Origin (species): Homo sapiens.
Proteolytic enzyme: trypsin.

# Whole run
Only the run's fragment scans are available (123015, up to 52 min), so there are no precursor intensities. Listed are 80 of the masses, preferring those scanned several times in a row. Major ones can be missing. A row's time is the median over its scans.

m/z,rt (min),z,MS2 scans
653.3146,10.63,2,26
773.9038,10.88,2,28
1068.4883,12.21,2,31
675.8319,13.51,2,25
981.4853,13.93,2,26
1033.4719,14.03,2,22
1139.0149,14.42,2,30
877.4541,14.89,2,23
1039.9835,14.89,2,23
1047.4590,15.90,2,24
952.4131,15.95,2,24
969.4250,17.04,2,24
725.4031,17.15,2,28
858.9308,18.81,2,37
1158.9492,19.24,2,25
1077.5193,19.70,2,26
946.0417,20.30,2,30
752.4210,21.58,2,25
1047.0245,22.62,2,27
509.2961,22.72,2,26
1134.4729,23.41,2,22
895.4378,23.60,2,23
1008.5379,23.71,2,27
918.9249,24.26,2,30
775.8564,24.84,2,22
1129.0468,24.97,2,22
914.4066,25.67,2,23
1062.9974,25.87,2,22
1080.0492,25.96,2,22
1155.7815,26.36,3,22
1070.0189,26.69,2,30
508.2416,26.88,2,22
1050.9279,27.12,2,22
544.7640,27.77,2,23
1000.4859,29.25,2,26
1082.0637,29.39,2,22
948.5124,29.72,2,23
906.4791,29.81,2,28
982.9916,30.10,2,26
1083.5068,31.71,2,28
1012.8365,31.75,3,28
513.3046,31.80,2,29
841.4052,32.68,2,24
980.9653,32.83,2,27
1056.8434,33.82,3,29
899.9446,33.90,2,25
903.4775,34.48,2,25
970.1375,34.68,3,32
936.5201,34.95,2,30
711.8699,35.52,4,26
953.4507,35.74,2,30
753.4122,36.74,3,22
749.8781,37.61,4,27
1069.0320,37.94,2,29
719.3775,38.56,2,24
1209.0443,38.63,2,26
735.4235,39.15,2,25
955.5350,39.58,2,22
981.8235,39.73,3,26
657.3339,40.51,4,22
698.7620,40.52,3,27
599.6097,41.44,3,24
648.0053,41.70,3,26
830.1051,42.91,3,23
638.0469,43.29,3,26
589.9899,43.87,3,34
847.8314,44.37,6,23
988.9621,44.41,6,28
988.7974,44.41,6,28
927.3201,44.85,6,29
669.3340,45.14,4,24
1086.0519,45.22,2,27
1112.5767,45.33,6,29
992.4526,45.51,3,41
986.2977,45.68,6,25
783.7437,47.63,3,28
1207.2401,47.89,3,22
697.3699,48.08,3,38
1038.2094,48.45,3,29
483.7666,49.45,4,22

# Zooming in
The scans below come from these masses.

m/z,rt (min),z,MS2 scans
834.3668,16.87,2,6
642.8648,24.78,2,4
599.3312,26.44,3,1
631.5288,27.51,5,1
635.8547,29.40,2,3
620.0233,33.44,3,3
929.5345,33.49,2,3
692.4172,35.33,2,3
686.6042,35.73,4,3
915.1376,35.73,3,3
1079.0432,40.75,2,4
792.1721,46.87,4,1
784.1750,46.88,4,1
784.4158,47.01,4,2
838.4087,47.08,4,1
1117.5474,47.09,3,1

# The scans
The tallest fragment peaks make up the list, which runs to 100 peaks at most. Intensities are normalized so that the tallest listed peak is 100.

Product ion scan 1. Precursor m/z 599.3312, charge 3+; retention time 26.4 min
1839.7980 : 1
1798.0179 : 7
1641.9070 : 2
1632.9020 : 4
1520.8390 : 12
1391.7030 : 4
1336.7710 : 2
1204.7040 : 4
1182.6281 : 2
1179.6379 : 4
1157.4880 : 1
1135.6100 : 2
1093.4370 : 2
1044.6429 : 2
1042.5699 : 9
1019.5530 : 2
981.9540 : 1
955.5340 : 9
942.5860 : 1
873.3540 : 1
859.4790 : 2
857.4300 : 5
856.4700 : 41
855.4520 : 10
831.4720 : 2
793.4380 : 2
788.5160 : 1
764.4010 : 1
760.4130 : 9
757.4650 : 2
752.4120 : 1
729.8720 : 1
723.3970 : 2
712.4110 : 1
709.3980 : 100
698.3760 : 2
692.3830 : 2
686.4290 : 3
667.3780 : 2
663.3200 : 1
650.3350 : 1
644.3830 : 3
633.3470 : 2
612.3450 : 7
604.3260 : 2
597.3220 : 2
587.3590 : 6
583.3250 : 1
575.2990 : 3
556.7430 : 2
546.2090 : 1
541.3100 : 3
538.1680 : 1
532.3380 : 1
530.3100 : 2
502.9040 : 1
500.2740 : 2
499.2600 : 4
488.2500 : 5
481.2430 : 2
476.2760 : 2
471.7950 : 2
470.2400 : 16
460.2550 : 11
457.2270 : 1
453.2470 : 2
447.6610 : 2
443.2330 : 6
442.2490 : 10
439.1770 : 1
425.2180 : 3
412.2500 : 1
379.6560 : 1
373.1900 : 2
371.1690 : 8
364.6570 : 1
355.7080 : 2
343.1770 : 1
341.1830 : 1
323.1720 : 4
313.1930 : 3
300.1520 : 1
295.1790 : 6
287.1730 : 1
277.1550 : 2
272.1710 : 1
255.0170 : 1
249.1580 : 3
Identified fragments: 249.16 (a2) | 277.16 (b2) | 471.80 (y8++) | 587.36 (y5) | 667.38 (y11++) | 686.43 (y6) | 723.40 (y12-NH3++) | 757.47 (y7) | 760.41 (y13++) | 942.59 (y8) | 1204.70 (y10) | 1632.90 (y14)
Best match: YLGEEYVK(+57.02)AVGNLRK
Posterior probability: 40%
Other candidates: none

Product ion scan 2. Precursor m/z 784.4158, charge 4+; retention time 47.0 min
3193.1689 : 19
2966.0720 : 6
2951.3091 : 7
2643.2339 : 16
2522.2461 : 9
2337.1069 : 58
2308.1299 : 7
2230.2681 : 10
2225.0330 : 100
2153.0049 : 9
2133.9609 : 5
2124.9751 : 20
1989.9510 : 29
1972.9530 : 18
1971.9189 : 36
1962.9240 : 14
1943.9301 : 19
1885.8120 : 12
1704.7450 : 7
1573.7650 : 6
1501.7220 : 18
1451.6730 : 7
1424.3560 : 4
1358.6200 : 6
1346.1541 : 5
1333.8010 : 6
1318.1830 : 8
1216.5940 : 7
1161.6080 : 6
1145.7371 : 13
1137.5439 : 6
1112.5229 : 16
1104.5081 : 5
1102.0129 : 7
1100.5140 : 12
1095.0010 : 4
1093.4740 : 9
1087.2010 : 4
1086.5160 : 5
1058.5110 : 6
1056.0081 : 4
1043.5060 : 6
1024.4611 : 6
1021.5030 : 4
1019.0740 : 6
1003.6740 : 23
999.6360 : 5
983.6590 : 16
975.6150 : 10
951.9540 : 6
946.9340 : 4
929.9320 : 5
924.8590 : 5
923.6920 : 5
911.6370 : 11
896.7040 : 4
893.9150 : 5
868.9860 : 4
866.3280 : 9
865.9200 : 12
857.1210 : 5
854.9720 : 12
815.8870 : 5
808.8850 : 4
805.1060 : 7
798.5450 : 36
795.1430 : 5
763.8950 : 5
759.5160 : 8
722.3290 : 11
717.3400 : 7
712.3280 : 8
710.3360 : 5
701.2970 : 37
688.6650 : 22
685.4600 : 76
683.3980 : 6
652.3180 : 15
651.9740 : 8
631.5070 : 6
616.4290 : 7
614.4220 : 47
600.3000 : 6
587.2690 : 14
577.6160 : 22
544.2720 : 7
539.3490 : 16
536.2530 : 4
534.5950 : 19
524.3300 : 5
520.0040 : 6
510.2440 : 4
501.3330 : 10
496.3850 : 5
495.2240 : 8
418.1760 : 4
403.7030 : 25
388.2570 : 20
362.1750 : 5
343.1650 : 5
Identified fragments: 388.26 (y3) | 501.33 (y4) | 534.60 (b13+++) | 577.62 (b14+++) | 614.42 (y5) | 685.46 (y6) | 701.30 (b5) | 798.55 (y7) | 865.92 (b14++) | 911.64 (y8) | 951.95 (b16++) | 1112.52 (b19++) | 1145.74 (y10) | 1216.59 (b21-H2O++) | 1333.80 (y12) | 1971.92 (b17-H2O) | 1989.95 (b17) | 2153.00 (b18) | 2337.11 (b20)
Best match: NRWEDPGKQLYN(+0.98)VEATSYALLALLQLK
Posterior probability: 75%
Other candidates: NRWEDPGKQ(+0.98)LYNVEATSYALLALLQLK 5%
Too few site-determining ions to place the modification firmly.

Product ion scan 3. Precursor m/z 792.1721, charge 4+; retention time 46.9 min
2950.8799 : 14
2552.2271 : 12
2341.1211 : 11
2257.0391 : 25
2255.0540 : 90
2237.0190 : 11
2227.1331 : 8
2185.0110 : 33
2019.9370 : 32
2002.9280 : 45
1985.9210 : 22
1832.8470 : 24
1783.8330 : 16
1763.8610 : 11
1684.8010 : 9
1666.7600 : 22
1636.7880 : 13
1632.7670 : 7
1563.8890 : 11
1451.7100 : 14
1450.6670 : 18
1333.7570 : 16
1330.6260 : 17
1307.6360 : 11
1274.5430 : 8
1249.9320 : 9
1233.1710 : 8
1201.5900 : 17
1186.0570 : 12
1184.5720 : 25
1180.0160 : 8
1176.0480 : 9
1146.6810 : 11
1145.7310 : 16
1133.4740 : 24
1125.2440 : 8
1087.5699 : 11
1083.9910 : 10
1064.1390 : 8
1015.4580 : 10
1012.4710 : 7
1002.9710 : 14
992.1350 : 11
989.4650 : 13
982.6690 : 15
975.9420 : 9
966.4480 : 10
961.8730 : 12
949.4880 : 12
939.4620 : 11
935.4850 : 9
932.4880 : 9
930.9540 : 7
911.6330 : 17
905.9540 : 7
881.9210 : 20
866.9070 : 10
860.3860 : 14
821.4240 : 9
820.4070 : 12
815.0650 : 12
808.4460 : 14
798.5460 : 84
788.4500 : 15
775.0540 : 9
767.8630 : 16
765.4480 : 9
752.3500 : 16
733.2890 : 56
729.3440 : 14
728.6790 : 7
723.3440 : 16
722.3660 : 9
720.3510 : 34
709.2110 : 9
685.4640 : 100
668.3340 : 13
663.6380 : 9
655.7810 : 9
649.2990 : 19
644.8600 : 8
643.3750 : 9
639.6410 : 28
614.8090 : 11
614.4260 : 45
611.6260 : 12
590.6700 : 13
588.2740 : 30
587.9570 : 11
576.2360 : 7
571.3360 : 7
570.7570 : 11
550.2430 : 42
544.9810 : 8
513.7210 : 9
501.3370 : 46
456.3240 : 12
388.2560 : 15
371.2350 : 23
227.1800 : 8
Identified fragments: 371.24 (y3-NH3) | 388.26 (y3) | 456.32 (y8++) | 501.34 (y4) | 611.63 (b15+++) | 614.43 (y5) | 685.46 (y6) | 728.68 (b18+++) | 733.29 (b5) | 752.35 (b19+++) | 798.55 (y7) | 911.63 (y8) | 982.67 (y9) | 1015.46 (b8) | 1083.99 (b18-NH3++) | 1145.73 (y10) | 1176.05 (b20-NH3++) | 1184.57 (b20++) | 1632.77 (b13) | 1832.85 (b15) | 2002.93 (b17-H2O) | 2237.02 (b19-H2O) | 2255.05 (b19) | 2552.23 (b22)
Best match: NRW(+31.99)EDPGKQLYNVEATSYALLALLQLK
Posterior probability: 35%
Other candidates: none

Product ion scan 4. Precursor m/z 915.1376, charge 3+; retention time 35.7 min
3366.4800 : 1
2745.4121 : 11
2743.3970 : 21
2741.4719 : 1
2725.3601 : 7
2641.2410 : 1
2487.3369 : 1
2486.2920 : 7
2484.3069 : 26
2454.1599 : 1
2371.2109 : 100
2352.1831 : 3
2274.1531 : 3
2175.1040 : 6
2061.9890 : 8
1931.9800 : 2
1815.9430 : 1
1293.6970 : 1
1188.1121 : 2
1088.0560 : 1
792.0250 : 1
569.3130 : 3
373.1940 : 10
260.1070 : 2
Identified fragments: 260.11 (b2) | 373.19 (b3) | 569.31 (b5) | 1088.06 (y19++) | 1293.70 (y11) | 1815.94 (y16) | 2061.99 (y18) | 2175.10 (y19) | 2274.15 (y20) | 2371.21 (y21) | 2484.31 (y22) | 2743.40 (p)
Best match: C(+57.02)VLPVLMDGIQSHPQKPFYTVGEK
Posterior probability: 90%
Other candidates: none

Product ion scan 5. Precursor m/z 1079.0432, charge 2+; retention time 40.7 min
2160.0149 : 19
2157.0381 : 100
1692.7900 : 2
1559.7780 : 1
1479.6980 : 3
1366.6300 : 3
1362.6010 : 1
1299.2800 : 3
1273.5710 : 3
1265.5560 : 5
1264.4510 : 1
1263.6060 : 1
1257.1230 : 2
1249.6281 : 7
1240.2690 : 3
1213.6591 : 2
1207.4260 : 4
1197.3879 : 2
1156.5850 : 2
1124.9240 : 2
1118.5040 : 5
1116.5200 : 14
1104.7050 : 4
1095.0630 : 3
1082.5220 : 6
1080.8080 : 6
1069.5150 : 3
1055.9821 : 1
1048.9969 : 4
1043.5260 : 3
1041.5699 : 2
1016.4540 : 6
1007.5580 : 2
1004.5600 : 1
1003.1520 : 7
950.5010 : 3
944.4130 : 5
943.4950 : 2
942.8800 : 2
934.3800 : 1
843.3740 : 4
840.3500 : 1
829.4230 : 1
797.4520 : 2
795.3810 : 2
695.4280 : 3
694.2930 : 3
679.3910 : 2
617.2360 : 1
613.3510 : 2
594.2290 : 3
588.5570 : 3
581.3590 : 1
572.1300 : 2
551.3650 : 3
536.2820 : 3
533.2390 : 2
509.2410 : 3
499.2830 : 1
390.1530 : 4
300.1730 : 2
Identified fragments: 300.17 (b2) | 509.24 (y4) | 829.42 (b7) | 843.37 (y7) | 944.41 (y8) | 1041.57 (b9) | 1116.52 (y10) | 1213.66 (b11)
Best match: LWEGLTELVTATGNYGNYR
Posterior probability: 90%
Other candidates: none

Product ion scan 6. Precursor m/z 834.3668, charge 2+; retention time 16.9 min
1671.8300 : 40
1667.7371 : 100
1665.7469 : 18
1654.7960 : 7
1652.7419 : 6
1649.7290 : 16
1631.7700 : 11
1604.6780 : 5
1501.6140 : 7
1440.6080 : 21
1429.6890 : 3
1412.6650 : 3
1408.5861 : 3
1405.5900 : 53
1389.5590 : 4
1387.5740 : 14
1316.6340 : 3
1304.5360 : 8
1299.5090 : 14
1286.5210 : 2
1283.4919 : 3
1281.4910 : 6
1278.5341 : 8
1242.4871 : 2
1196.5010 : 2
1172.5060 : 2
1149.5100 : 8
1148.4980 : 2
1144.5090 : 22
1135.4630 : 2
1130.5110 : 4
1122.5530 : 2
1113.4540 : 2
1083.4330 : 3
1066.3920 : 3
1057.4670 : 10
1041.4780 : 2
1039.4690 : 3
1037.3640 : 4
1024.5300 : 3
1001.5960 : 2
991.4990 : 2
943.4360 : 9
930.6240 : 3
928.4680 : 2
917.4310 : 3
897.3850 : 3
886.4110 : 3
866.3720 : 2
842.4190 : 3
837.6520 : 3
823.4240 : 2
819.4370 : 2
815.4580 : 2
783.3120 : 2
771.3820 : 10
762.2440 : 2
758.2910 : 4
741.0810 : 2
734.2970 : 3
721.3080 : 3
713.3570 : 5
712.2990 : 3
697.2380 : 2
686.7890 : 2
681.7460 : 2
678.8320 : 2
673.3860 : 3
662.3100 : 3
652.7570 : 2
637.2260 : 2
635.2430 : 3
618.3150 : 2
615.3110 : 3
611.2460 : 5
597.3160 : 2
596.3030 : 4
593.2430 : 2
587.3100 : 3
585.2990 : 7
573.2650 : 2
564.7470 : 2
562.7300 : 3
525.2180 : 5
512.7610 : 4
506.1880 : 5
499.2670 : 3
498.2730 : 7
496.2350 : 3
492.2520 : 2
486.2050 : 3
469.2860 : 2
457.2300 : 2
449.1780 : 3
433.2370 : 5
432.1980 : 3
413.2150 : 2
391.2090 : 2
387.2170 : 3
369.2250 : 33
Identified fragments: 369.23 (y3) | 498.27 (y4) | 585.30 (y5) | 593.24 (b5-H2O) | 611.25 (b5) | 652.76 (y11++) | 771.38 (y6) | 886.41 (y7) | 943.44 (y8) | 1039.47 (y9-H2O) | 1057.47 (y9) | 1066.39 (b9-NH3) | 1083.43 (b9) | 1144.51 (y10) | 1281.49 (b11-H2O) | 1286.52 (y11-H2O) | 1299.51 (b11) | 1304.54 (y11) | 1387.57 (y12-H2O) | 1405.59 (y12)
Best match: YVTC(+57.02)SNGDWSEPPR
Posterior probability: 90%
Other candidates: none

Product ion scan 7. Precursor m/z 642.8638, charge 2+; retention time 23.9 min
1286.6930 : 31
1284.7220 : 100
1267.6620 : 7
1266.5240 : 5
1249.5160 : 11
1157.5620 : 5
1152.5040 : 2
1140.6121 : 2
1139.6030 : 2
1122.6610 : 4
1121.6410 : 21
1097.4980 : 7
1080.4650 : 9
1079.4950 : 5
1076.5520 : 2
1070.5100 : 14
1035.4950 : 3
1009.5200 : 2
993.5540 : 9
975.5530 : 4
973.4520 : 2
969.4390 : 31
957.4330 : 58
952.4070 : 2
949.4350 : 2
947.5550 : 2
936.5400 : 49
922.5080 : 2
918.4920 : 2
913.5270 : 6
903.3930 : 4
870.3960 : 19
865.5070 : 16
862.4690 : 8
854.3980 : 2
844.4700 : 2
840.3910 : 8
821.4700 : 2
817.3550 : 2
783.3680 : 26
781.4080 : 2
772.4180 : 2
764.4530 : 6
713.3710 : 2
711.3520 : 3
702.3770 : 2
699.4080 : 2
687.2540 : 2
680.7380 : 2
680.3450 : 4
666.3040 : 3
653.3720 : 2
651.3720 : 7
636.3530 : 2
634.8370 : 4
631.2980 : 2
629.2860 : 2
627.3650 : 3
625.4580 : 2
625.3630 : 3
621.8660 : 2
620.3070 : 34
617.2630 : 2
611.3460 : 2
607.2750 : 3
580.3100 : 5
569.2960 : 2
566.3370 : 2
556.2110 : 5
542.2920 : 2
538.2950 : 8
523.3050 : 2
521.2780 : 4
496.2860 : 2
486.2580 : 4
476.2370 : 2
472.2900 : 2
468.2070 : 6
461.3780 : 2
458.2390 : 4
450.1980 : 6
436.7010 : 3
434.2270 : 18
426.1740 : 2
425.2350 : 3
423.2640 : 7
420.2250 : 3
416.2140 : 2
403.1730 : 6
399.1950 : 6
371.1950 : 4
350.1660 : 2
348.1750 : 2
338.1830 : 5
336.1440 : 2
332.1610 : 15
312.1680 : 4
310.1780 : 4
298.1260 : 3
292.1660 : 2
Identified fragments: 292.17 (y2-H2O) | 310.18 (y2) | 332.16 (b2-NH3) | 420.23 (b3) | 423.26 (y3) | 521.28 (b4) | 538.30 (y4) | 651.37 (y5) | 764.45 (y6) | 844.47 (b7-H2O) | 862.47 (b7) | 865.51 (y7) | 936.54 (y8) | 947.56 (a8) | 975.55 (b8) | 1121.64 (y9) | 1284.72 (p)
Best match: YK(+57.02)ATLLDIYK
Posterior probability: 60%
Other candidates: (+57.02)-YKATLLDIYK 15%
Too few site-determining ions to place the modification firmly.

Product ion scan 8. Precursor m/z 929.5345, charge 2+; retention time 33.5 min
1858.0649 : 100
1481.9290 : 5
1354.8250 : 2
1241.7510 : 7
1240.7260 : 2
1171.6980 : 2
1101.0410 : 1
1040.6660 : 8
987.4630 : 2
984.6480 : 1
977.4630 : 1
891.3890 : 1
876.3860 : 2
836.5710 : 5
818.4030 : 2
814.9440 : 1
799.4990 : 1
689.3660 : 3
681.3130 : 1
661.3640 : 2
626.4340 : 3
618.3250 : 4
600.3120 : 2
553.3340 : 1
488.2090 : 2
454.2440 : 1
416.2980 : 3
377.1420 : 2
Identified fragments: 377.14 (b3) | 416.30 (y3) | 488.21 (b4-NH3) | 600.31 (b5-H2O) | 618.33 (b5) | 626.43 (y5) | 661.36 (a6) | 689.37 (b6) | 818.40 (b7) | 836.57 (y7) | 1040.67 (y9) | 1240.73 (y11) | 1481.93 (y13) | 1858.06 (p)
Best match: FNDKLAEGFPLPLLKR
Posterior probability: 90%
Other candidates: none

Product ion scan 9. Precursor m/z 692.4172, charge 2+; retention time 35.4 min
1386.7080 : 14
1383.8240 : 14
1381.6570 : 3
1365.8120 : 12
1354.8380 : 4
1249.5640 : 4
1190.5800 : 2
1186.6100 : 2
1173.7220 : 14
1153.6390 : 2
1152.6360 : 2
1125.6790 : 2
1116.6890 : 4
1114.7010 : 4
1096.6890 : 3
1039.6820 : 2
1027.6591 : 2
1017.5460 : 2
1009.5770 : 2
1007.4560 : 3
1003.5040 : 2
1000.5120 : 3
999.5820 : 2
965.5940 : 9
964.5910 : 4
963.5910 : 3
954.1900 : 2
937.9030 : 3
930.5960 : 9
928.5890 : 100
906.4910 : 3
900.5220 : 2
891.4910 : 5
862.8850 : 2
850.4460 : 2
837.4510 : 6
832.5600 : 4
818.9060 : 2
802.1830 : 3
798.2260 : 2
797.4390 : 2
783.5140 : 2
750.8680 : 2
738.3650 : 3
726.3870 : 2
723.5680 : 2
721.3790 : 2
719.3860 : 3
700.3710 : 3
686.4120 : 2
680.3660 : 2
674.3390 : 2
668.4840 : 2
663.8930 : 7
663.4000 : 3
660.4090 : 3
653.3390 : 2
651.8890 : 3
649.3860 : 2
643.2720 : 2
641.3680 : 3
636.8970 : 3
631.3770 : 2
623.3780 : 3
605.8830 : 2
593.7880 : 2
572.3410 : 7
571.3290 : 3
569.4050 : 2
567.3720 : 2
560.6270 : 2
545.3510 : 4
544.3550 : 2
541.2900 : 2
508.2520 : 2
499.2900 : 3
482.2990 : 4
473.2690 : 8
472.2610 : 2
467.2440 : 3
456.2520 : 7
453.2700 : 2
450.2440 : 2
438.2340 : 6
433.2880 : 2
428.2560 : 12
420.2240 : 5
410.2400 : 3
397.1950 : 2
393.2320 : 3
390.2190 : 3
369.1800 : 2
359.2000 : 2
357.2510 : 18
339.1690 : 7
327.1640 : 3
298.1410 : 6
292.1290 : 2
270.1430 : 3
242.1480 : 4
Identified fragments: 242.15 (a3) | 270.14 (b3) | 339.17 (b4-H2O) | 357.25 (y3) | 438.23 (b5-H2O) | 456.25 (b5) | 569.41 (y5) | 605.88 (y11-NH3++) | 928.59 (y8) | 1009.58 (b10-H2O) | 1027.66 (y9) | 1096.69 (y10-H2O) | 1114.70 (y10) | 1383.82 (p)
Best match: S(-18.01)SLSVPYVIVPLK
Posterior probability: 15%
Other candidates: SS(-18.01)LSVPYVIVPLK 15%; SSLS(-18.01)VPYVIVPLK 5%
Too few site-determining ions to place the modification firmly.

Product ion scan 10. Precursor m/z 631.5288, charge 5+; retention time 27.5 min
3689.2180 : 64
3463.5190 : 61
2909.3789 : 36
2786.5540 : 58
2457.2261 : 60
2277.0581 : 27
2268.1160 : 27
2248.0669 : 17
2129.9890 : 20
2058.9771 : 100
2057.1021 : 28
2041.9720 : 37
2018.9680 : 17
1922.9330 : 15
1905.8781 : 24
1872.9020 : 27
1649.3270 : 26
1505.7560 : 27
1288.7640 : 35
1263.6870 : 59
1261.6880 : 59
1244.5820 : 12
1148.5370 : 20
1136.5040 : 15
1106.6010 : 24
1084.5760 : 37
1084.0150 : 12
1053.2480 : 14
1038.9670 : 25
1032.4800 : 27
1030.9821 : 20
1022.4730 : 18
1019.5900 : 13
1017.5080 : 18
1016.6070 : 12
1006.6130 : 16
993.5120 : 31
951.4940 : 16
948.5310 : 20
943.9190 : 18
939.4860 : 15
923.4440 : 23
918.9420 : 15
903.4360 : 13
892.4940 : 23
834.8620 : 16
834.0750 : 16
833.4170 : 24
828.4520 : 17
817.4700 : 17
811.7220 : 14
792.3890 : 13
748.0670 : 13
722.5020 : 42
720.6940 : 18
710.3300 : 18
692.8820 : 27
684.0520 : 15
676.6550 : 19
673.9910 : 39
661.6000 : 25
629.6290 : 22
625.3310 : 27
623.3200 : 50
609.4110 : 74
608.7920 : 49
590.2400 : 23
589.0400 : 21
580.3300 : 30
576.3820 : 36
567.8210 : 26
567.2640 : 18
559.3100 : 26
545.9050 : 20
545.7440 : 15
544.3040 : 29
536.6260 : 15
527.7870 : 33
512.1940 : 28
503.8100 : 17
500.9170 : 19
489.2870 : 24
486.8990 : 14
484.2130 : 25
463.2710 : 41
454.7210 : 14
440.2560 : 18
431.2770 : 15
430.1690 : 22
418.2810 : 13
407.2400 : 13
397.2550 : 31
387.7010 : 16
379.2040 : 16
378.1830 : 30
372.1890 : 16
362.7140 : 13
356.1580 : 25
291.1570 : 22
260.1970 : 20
Identified fragments: 260.20 (y2) | 372.19 (b3-H2O) | 397.26 (y3) | 503.81 (y8++) | 609.41 (y5) | 673.99 (b18+++) | 722.50 (y6) | 1006.61 (y8) | 1288.76 (y12) | 1905.88 (b17-NH3) | 1922.93 (b17) | 2058.98 (b19-H2O) | 2129.99 (b20-H2O) | 2277.06 (b21-H2O)
Best match: EFLEYHRPPGALHTC(+57.02)GGPGAFHLIVHLK
Posterior probability: 90%
Other candidates: none

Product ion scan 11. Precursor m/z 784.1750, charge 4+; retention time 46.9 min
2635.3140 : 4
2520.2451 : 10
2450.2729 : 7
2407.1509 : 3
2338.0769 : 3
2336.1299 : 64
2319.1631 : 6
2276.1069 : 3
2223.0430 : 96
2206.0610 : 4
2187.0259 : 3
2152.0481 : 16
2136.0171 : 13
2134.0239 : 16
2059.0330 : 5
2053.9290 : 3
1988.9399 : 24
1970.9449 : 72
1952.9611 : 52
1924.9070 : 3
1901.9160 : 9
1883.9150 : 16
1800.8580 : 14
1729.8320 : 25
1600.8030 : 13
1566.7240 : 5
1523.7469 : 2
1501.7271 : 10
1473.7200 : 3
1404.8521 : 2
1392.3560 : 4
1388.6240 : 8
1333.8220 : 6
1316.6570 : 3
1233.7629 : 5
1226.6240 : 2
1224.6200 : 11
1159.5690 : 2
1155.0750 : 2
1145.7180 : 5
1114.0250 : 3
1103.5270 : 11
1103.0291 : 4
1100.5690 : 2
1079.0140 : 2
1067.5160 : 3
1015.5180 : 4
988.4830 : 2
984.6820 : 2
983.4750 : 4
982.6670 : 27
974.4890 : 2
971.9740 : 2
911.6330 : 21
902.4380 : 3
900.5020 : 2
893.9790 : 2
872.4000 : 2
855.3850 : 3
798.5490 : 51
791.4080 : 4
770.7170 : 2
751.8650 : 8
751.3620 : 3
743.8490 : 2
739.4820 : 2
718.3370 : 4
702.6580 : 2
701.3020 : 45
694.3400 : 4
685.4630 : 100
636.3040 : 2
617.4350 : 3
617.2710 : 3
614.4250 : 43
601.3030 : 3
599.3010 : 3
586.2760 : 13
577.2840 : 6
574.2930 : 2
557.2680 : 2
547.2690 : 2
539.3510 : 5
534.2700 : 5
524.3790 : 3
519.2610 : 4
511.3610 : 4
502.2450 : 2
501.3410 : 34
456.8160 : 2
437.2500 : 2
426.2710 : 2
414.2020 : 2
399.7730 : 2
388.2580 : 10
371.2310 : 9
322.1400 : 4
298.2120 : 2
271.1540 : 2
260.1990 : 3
Identified fragments: 260.20 (y2) | 271.15 (b2) | 298.21 (int(ALL)) | 322.14 (int(SYA)) | 371.23 (y3-NH3) | 388.26 (y3) | 399.77 (y7++) | 414.20 (int(NVEA)) | 426.27 (int(ALLQ)) | 501.34 (y4) | 519.26 (int(QLYN)) | 534.27 (b13+++) | 547.27 (b9-H2O++) | 577.28 (b14+++) | 586.28 (b4) | 614.43 (y5) | 685.46 (y6) | 694.34 (b11++) | 701.30 (b5) | 751.36 (b12++) | 798.55 (y7) | 855.39 (b7) | 911.63 (y8) | 982.67 (y9) | 983.48 (b8) | 1067.52 (b18-H2O++) | 1103.03 (b19-H2O++) | 1103.53 (b19-NH3++) | 1145.72 (y10) | 1159.57 (b20-H2O++) | 1224.62 (b10) | 1333.82 (y12) | 1404.85 (y13) | 1473.72 (a12) | 1501.73 (b12) | 1600.80 (b13) | 1729.83 (b14) | 1800.86 (b15) | 1883.92 (b16-H2O) | 1901.92 (b16) | 1970.94 (b17-H2O) | 1988.94 (b17) | 2134.02 (b18-H2O) | 2152.05 (b18) | 2206.06 (b19-NH3) | 2223.04 (b19) | 2336.13 (b20) | 2520.25 (b22)
Best match: NRWEDPGKQLYNVEATSYALLALLQLK
Posterior probability: 99%
Other candidates: none

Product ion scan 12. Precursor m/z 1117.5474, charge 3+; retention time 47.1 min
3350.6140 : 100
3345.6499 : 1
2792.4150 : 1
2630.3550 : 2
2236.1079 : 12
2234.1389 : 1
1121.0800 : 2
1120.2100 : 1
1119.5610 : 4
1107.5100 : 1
Identified fragments: 1107.51 (y9) | 2630.36 (y23) | 3350.61 (p)
Best match: DFGTHYITEAVLGGIYEYTLVMNKEAMER
Posterior probability: 60%
Other candidates: none

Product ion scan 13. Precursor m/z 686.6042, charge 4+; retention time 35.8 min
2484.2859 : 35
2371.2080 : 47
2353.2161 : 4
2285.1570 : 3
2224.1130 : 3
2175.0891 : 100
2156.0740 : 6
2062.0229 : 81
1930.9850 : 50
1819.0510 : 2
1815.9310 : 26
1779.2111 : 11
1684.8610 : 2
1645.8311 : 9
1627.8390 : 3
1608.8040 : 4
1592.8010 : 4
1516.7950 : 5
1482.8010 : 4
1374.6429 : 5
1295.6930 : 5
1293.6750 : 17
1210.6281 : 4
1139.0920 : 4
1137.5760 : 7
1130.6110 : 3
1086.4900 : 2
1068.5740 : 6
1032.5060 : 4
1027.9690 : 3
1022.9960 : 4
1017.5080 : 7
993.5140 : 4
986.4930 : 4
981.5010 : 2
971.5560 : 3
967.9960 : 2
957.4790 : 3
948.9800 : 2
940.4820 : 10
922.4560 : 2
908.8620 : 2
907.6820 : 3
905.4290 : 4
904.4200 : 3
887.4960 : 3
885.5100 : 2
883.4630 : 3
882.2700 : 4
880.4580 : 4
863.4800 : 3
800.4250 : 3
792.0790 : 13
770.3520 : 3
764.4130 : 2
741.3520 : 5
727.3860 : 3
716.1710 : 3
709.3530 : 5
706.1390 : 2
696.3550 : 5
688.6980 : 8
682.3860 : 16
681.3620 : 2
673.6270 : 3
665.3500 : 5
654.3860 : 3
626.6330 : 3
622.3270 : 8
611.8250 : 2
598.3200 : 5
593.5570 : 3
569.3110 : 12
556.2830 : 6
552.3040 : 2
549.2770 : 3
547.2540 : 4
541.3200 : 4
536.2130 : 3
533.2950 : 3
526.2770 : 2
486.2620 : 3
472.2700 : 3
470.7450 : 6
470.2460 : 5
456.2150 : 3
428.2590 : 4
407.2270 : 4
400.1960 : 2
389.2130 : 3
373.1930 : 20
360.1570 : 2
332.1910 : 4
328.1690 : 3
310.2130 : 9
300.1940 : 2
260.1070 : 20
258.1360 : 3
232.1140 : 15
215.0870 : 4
Same neutral mass as scan 4, in a different charge state and at about the same time. Recurring here: that scan's b3, b5, y11, y16, y18, y19, y21 and y22.
Identified fragments: 232.11 (a2) | 260.11 (b2) | 310.21 (int(VLP)) | 360.16 (int(LMD)) | 373.19 (b3) | 470.25 (b4) | 470.75 (y8++) | 526.28 (y9-NH3++) | 533.30 (y5) | 541.32 (a5) | 549.28 (y14+++) | 556.28 (int(PVLMD)) | 569.31 (b5) | 593.56 (y21++++) | 682.39 (b6) | 696.36 (y6) | 922.46 (y8-H2O) | 940.48 (y8) | 957.48 (y17-NH3++) | 1023.00 (y18-NH3++) | 1068.57 (y9) | 1137.58 (y20++) | 1293.68 (y11) | 1627.84 (y14-H2O) | 1645.83 (y14) | 1815.93 (y16) | 1930.99 (y17) | 2062.02 (y18) | 2175.09 (y19) | 2353.22 (y21-H2O) | 2371.21 (y21) | 2484.29 (y22)
Best match: C(+57.02)VLPVLMDGIQSHPQKPFYTVGEK
Posterior probability: 99%
Other candidates: none

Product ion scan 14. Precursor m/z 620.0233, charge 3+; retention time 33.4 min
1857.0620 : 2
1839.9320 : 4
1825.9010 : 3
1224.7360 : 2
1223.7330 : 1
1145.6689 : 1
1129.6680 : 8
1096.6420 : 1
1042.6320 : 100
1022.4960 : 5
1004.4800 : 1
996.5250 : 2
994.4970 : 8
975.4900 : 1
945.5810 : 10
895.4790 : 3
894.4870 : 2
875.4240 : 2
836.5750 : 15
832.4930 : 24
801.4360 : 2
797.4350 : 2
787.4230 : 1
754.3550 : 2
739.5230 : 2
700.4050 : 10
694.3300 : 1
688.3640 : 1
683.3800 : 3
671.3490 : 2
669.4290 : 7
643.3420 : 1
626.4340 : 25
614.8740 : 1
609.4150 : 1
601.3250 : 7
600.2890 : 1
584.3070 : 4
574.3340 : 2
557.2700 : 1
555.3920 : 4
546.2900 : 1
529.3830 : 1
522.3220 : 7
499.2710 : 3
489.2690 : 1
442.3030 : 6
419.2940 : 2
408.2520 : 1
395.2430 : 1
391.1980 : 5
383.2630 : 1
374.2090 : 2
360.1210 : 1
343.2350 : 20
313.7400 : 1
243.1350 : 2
Identified fragments: 360.12 (b3-NH3) | 529.38 (y4) | 609.42 (y5-NH3) | 626.43 (y5) | 671.35 (b6-H2O) | 739.52 (y6) | 836.58 (y7) | 875.42 (b8) | 994.50 (a9) | 1004.48 (b9-H2O) | 1022.50 (b9) | 1223.73 (y11-NH3) | 1224.74 (y11-NH3 13C)
Best match: FNDKLAEGFPLPLLKR
Posterior probability: 90%
Other candidates: none

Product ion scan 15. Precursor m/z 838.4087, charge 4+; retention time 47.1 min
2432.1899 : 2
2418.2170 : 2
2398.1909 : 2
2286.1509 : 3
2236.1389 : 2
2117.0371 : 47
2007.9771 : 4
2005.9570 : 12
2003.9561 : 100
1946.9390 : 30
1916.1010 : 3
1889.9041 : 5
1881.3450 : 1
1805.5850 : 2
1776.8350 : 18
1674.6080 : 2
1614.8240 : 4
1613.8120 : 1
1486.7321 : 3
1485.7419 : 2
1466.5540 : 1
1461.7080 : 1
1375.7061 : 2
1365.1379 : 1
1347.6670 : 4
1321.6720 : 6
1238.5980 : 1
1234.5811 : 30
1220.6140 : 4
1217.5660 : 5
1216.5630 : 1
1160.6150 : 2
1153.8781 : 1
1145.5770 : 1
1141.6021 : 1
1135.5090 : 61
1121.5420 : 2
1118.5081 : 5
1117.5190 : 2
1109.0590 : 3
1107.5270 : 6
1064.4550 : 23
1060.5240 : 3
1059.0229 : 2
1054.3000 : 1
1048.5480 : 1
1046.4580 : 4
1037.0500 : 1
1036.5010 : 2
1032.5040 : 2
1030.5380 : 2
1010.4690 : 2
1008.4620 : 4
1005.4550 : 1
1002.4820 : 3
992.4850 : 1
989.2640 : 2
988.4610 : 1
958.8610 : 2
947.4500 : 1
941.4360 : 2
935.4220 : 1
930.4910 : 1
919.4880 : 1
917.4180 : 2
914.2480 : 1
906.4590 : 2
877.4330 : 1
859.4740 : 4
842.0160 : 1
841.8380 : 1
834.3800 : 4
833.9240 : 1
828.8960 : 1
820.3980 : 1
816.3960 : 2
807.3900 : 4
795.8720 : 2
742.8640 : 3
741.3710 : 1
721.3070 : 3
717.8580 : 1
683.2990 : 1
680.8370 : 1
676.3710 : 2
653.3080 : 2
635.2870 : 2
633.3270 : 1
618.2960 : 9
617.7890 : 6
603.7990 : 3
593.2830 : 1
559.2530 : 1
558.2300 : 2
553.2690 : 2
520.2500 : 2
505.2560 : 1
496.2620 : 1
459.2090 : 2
Identified fragments: 459.21 (b8-H2O++) | 558.23 (b5) | 559.25 (b10-H2O++) | 617.79 (b11++) | 618.30 (b11++ 13C) | 635.29 (y5) | 721.31 (b6) | 742.86 (y12++) | 807.39 (y13++) | 834.38 (b7) | 877.43 (y7) | 917.42 (b8-H2O) | 935.42 (b8) | 1002.48 (y17++) | 1008.46 (y8) | 1046.46 (b9-H2O) | 1059.02 (y18++) | 1064.46 (b9) | 1107.53 (y9) | 1135.51 (b10) | 1216.56 (b11-H2O) | 1220.61 (y10) | 1234.58 (b11) | 1321.67 (y11) | 1347.67 (b12) | 1461.71 (b14) | 1776.84 (y14) | 1889.90 (y15) | 1946.94 (y16) | 2003.96 (y17) | 2117.04 (y18) | 2398.19 (y21-H2O)
Best match: DFGTHYITEAVLGGIYEYTLVMNKEAMER
Posterior probability: 99%
Other candidates: none

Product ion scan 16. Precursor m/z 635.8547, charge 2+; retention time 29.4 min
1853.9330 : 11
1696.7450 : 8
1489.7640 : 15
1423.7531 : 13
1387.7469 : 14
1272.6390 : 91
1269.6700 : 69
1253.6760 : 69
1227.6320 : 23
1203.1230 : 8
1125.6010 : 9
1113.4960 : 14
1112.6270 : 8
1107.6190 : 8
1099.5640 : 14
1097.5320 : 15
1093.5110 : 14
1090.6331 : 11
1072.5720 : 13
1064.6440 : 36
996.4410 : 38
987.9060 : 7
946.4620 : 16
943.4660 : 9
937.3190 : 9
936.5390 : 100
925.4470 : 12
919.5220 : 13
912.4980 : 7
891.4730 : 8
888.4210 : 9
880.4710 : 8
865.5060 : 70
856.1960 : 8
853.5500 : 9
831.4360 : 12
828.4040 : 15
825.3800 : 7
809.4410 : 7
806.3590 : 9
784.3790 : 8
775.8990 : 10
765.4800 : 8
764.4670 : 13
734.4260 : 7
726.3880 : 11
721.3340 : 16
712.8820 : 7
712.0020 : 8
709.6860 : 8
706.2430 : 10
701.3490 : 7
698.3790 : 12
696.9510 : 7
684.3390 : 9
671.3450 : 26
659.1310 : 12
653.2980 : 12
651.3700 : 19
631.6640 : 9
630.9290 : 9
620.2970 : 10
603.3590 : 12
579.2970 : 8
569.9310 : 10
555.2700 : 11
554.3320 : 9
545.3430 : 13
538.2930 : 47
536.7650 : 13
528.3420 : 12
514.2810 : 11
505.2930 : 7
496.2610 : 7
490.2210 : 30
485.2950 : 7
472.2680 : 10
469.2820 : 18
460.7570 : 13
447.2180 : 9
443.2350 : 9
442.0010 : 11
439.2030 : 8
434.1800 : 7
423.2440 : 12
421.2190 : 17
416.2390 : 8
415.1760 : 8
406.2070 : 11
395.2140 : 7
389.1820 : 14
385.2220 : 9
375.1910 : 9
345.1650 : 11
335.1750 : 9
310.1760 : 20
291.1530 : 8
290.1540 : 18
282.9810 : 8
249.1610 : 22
Identified fragments: 310.18 (y2) | 335.18 (b2) | 389.18 (b3-NH3) | 406.21 (b3) | 472.27 (b8-H2O++) | 490.22 (b4-NH3) | 538.29 (y4) | 554.33 (y9++) | 651.37 (y5) | 764.47 (y6) | 831.44 (b7-NH3) | 865.51 (y7) | 919.52 (y8-NH3) | 936.54 (y8) | 1090.63 (y9-NH3) | 1107.62 (y9)
Best match: YK(+43.01)ATLLDIYK
Posterior probability: 65%
Other candidates: (+43.01)-YKATLLDIYK 25%
Too few site-determining ions to place the modification firmly.

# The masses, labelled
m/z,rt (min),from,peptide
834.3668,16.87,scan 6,YVTC(+57.02)SNGDWSEPPR
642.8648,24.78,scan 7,YK(+57.02)ATLLDIYK (uncertain)
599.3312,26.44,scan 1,YLGEEYVK(+57.02)AVGNLRK (only a guess)
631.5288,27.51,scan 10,EFLEYHRPPGALHTC(+57.02)GGPGAFHLIVHLK
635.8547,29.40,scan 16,YK(+43.01)ATLLDIYK (site uncertain)
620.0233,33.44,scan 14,FNDKLAEGFPLPLLKR
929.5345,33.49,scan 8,FNDKLAEGFPLPLLKR
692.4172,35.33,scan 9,S(-18.01)SLSVPYVIVPLK (only a guess)
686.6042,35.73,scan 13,C(+57.02)VLPVLMDGIQSHPQKPFYTVGEK
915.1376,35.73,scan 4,C(+57.02)VLPVLMDGIQSHPQKPFYTVGEK
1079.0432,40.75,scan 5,LWEGLTELVTATGNYGNYR
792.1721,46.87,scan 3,NRW(+31.99)EDPGKQLYNVEATSYALLALLQLK (only a guess)
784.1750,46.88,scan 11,NRWEDPGKQLYNVEATSYALLALLQLK
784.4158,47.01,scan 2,NRWEDPGKQLYN(+0.98)VEATSYALLALLQLK (uncertain)
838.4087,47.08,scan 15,DFGTHYITEAVLGGIYEYTLVMNKEAMER
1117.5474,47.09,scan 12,DFGTHYITEAVLGGIYEYTLVMNKEAMER (uncertain)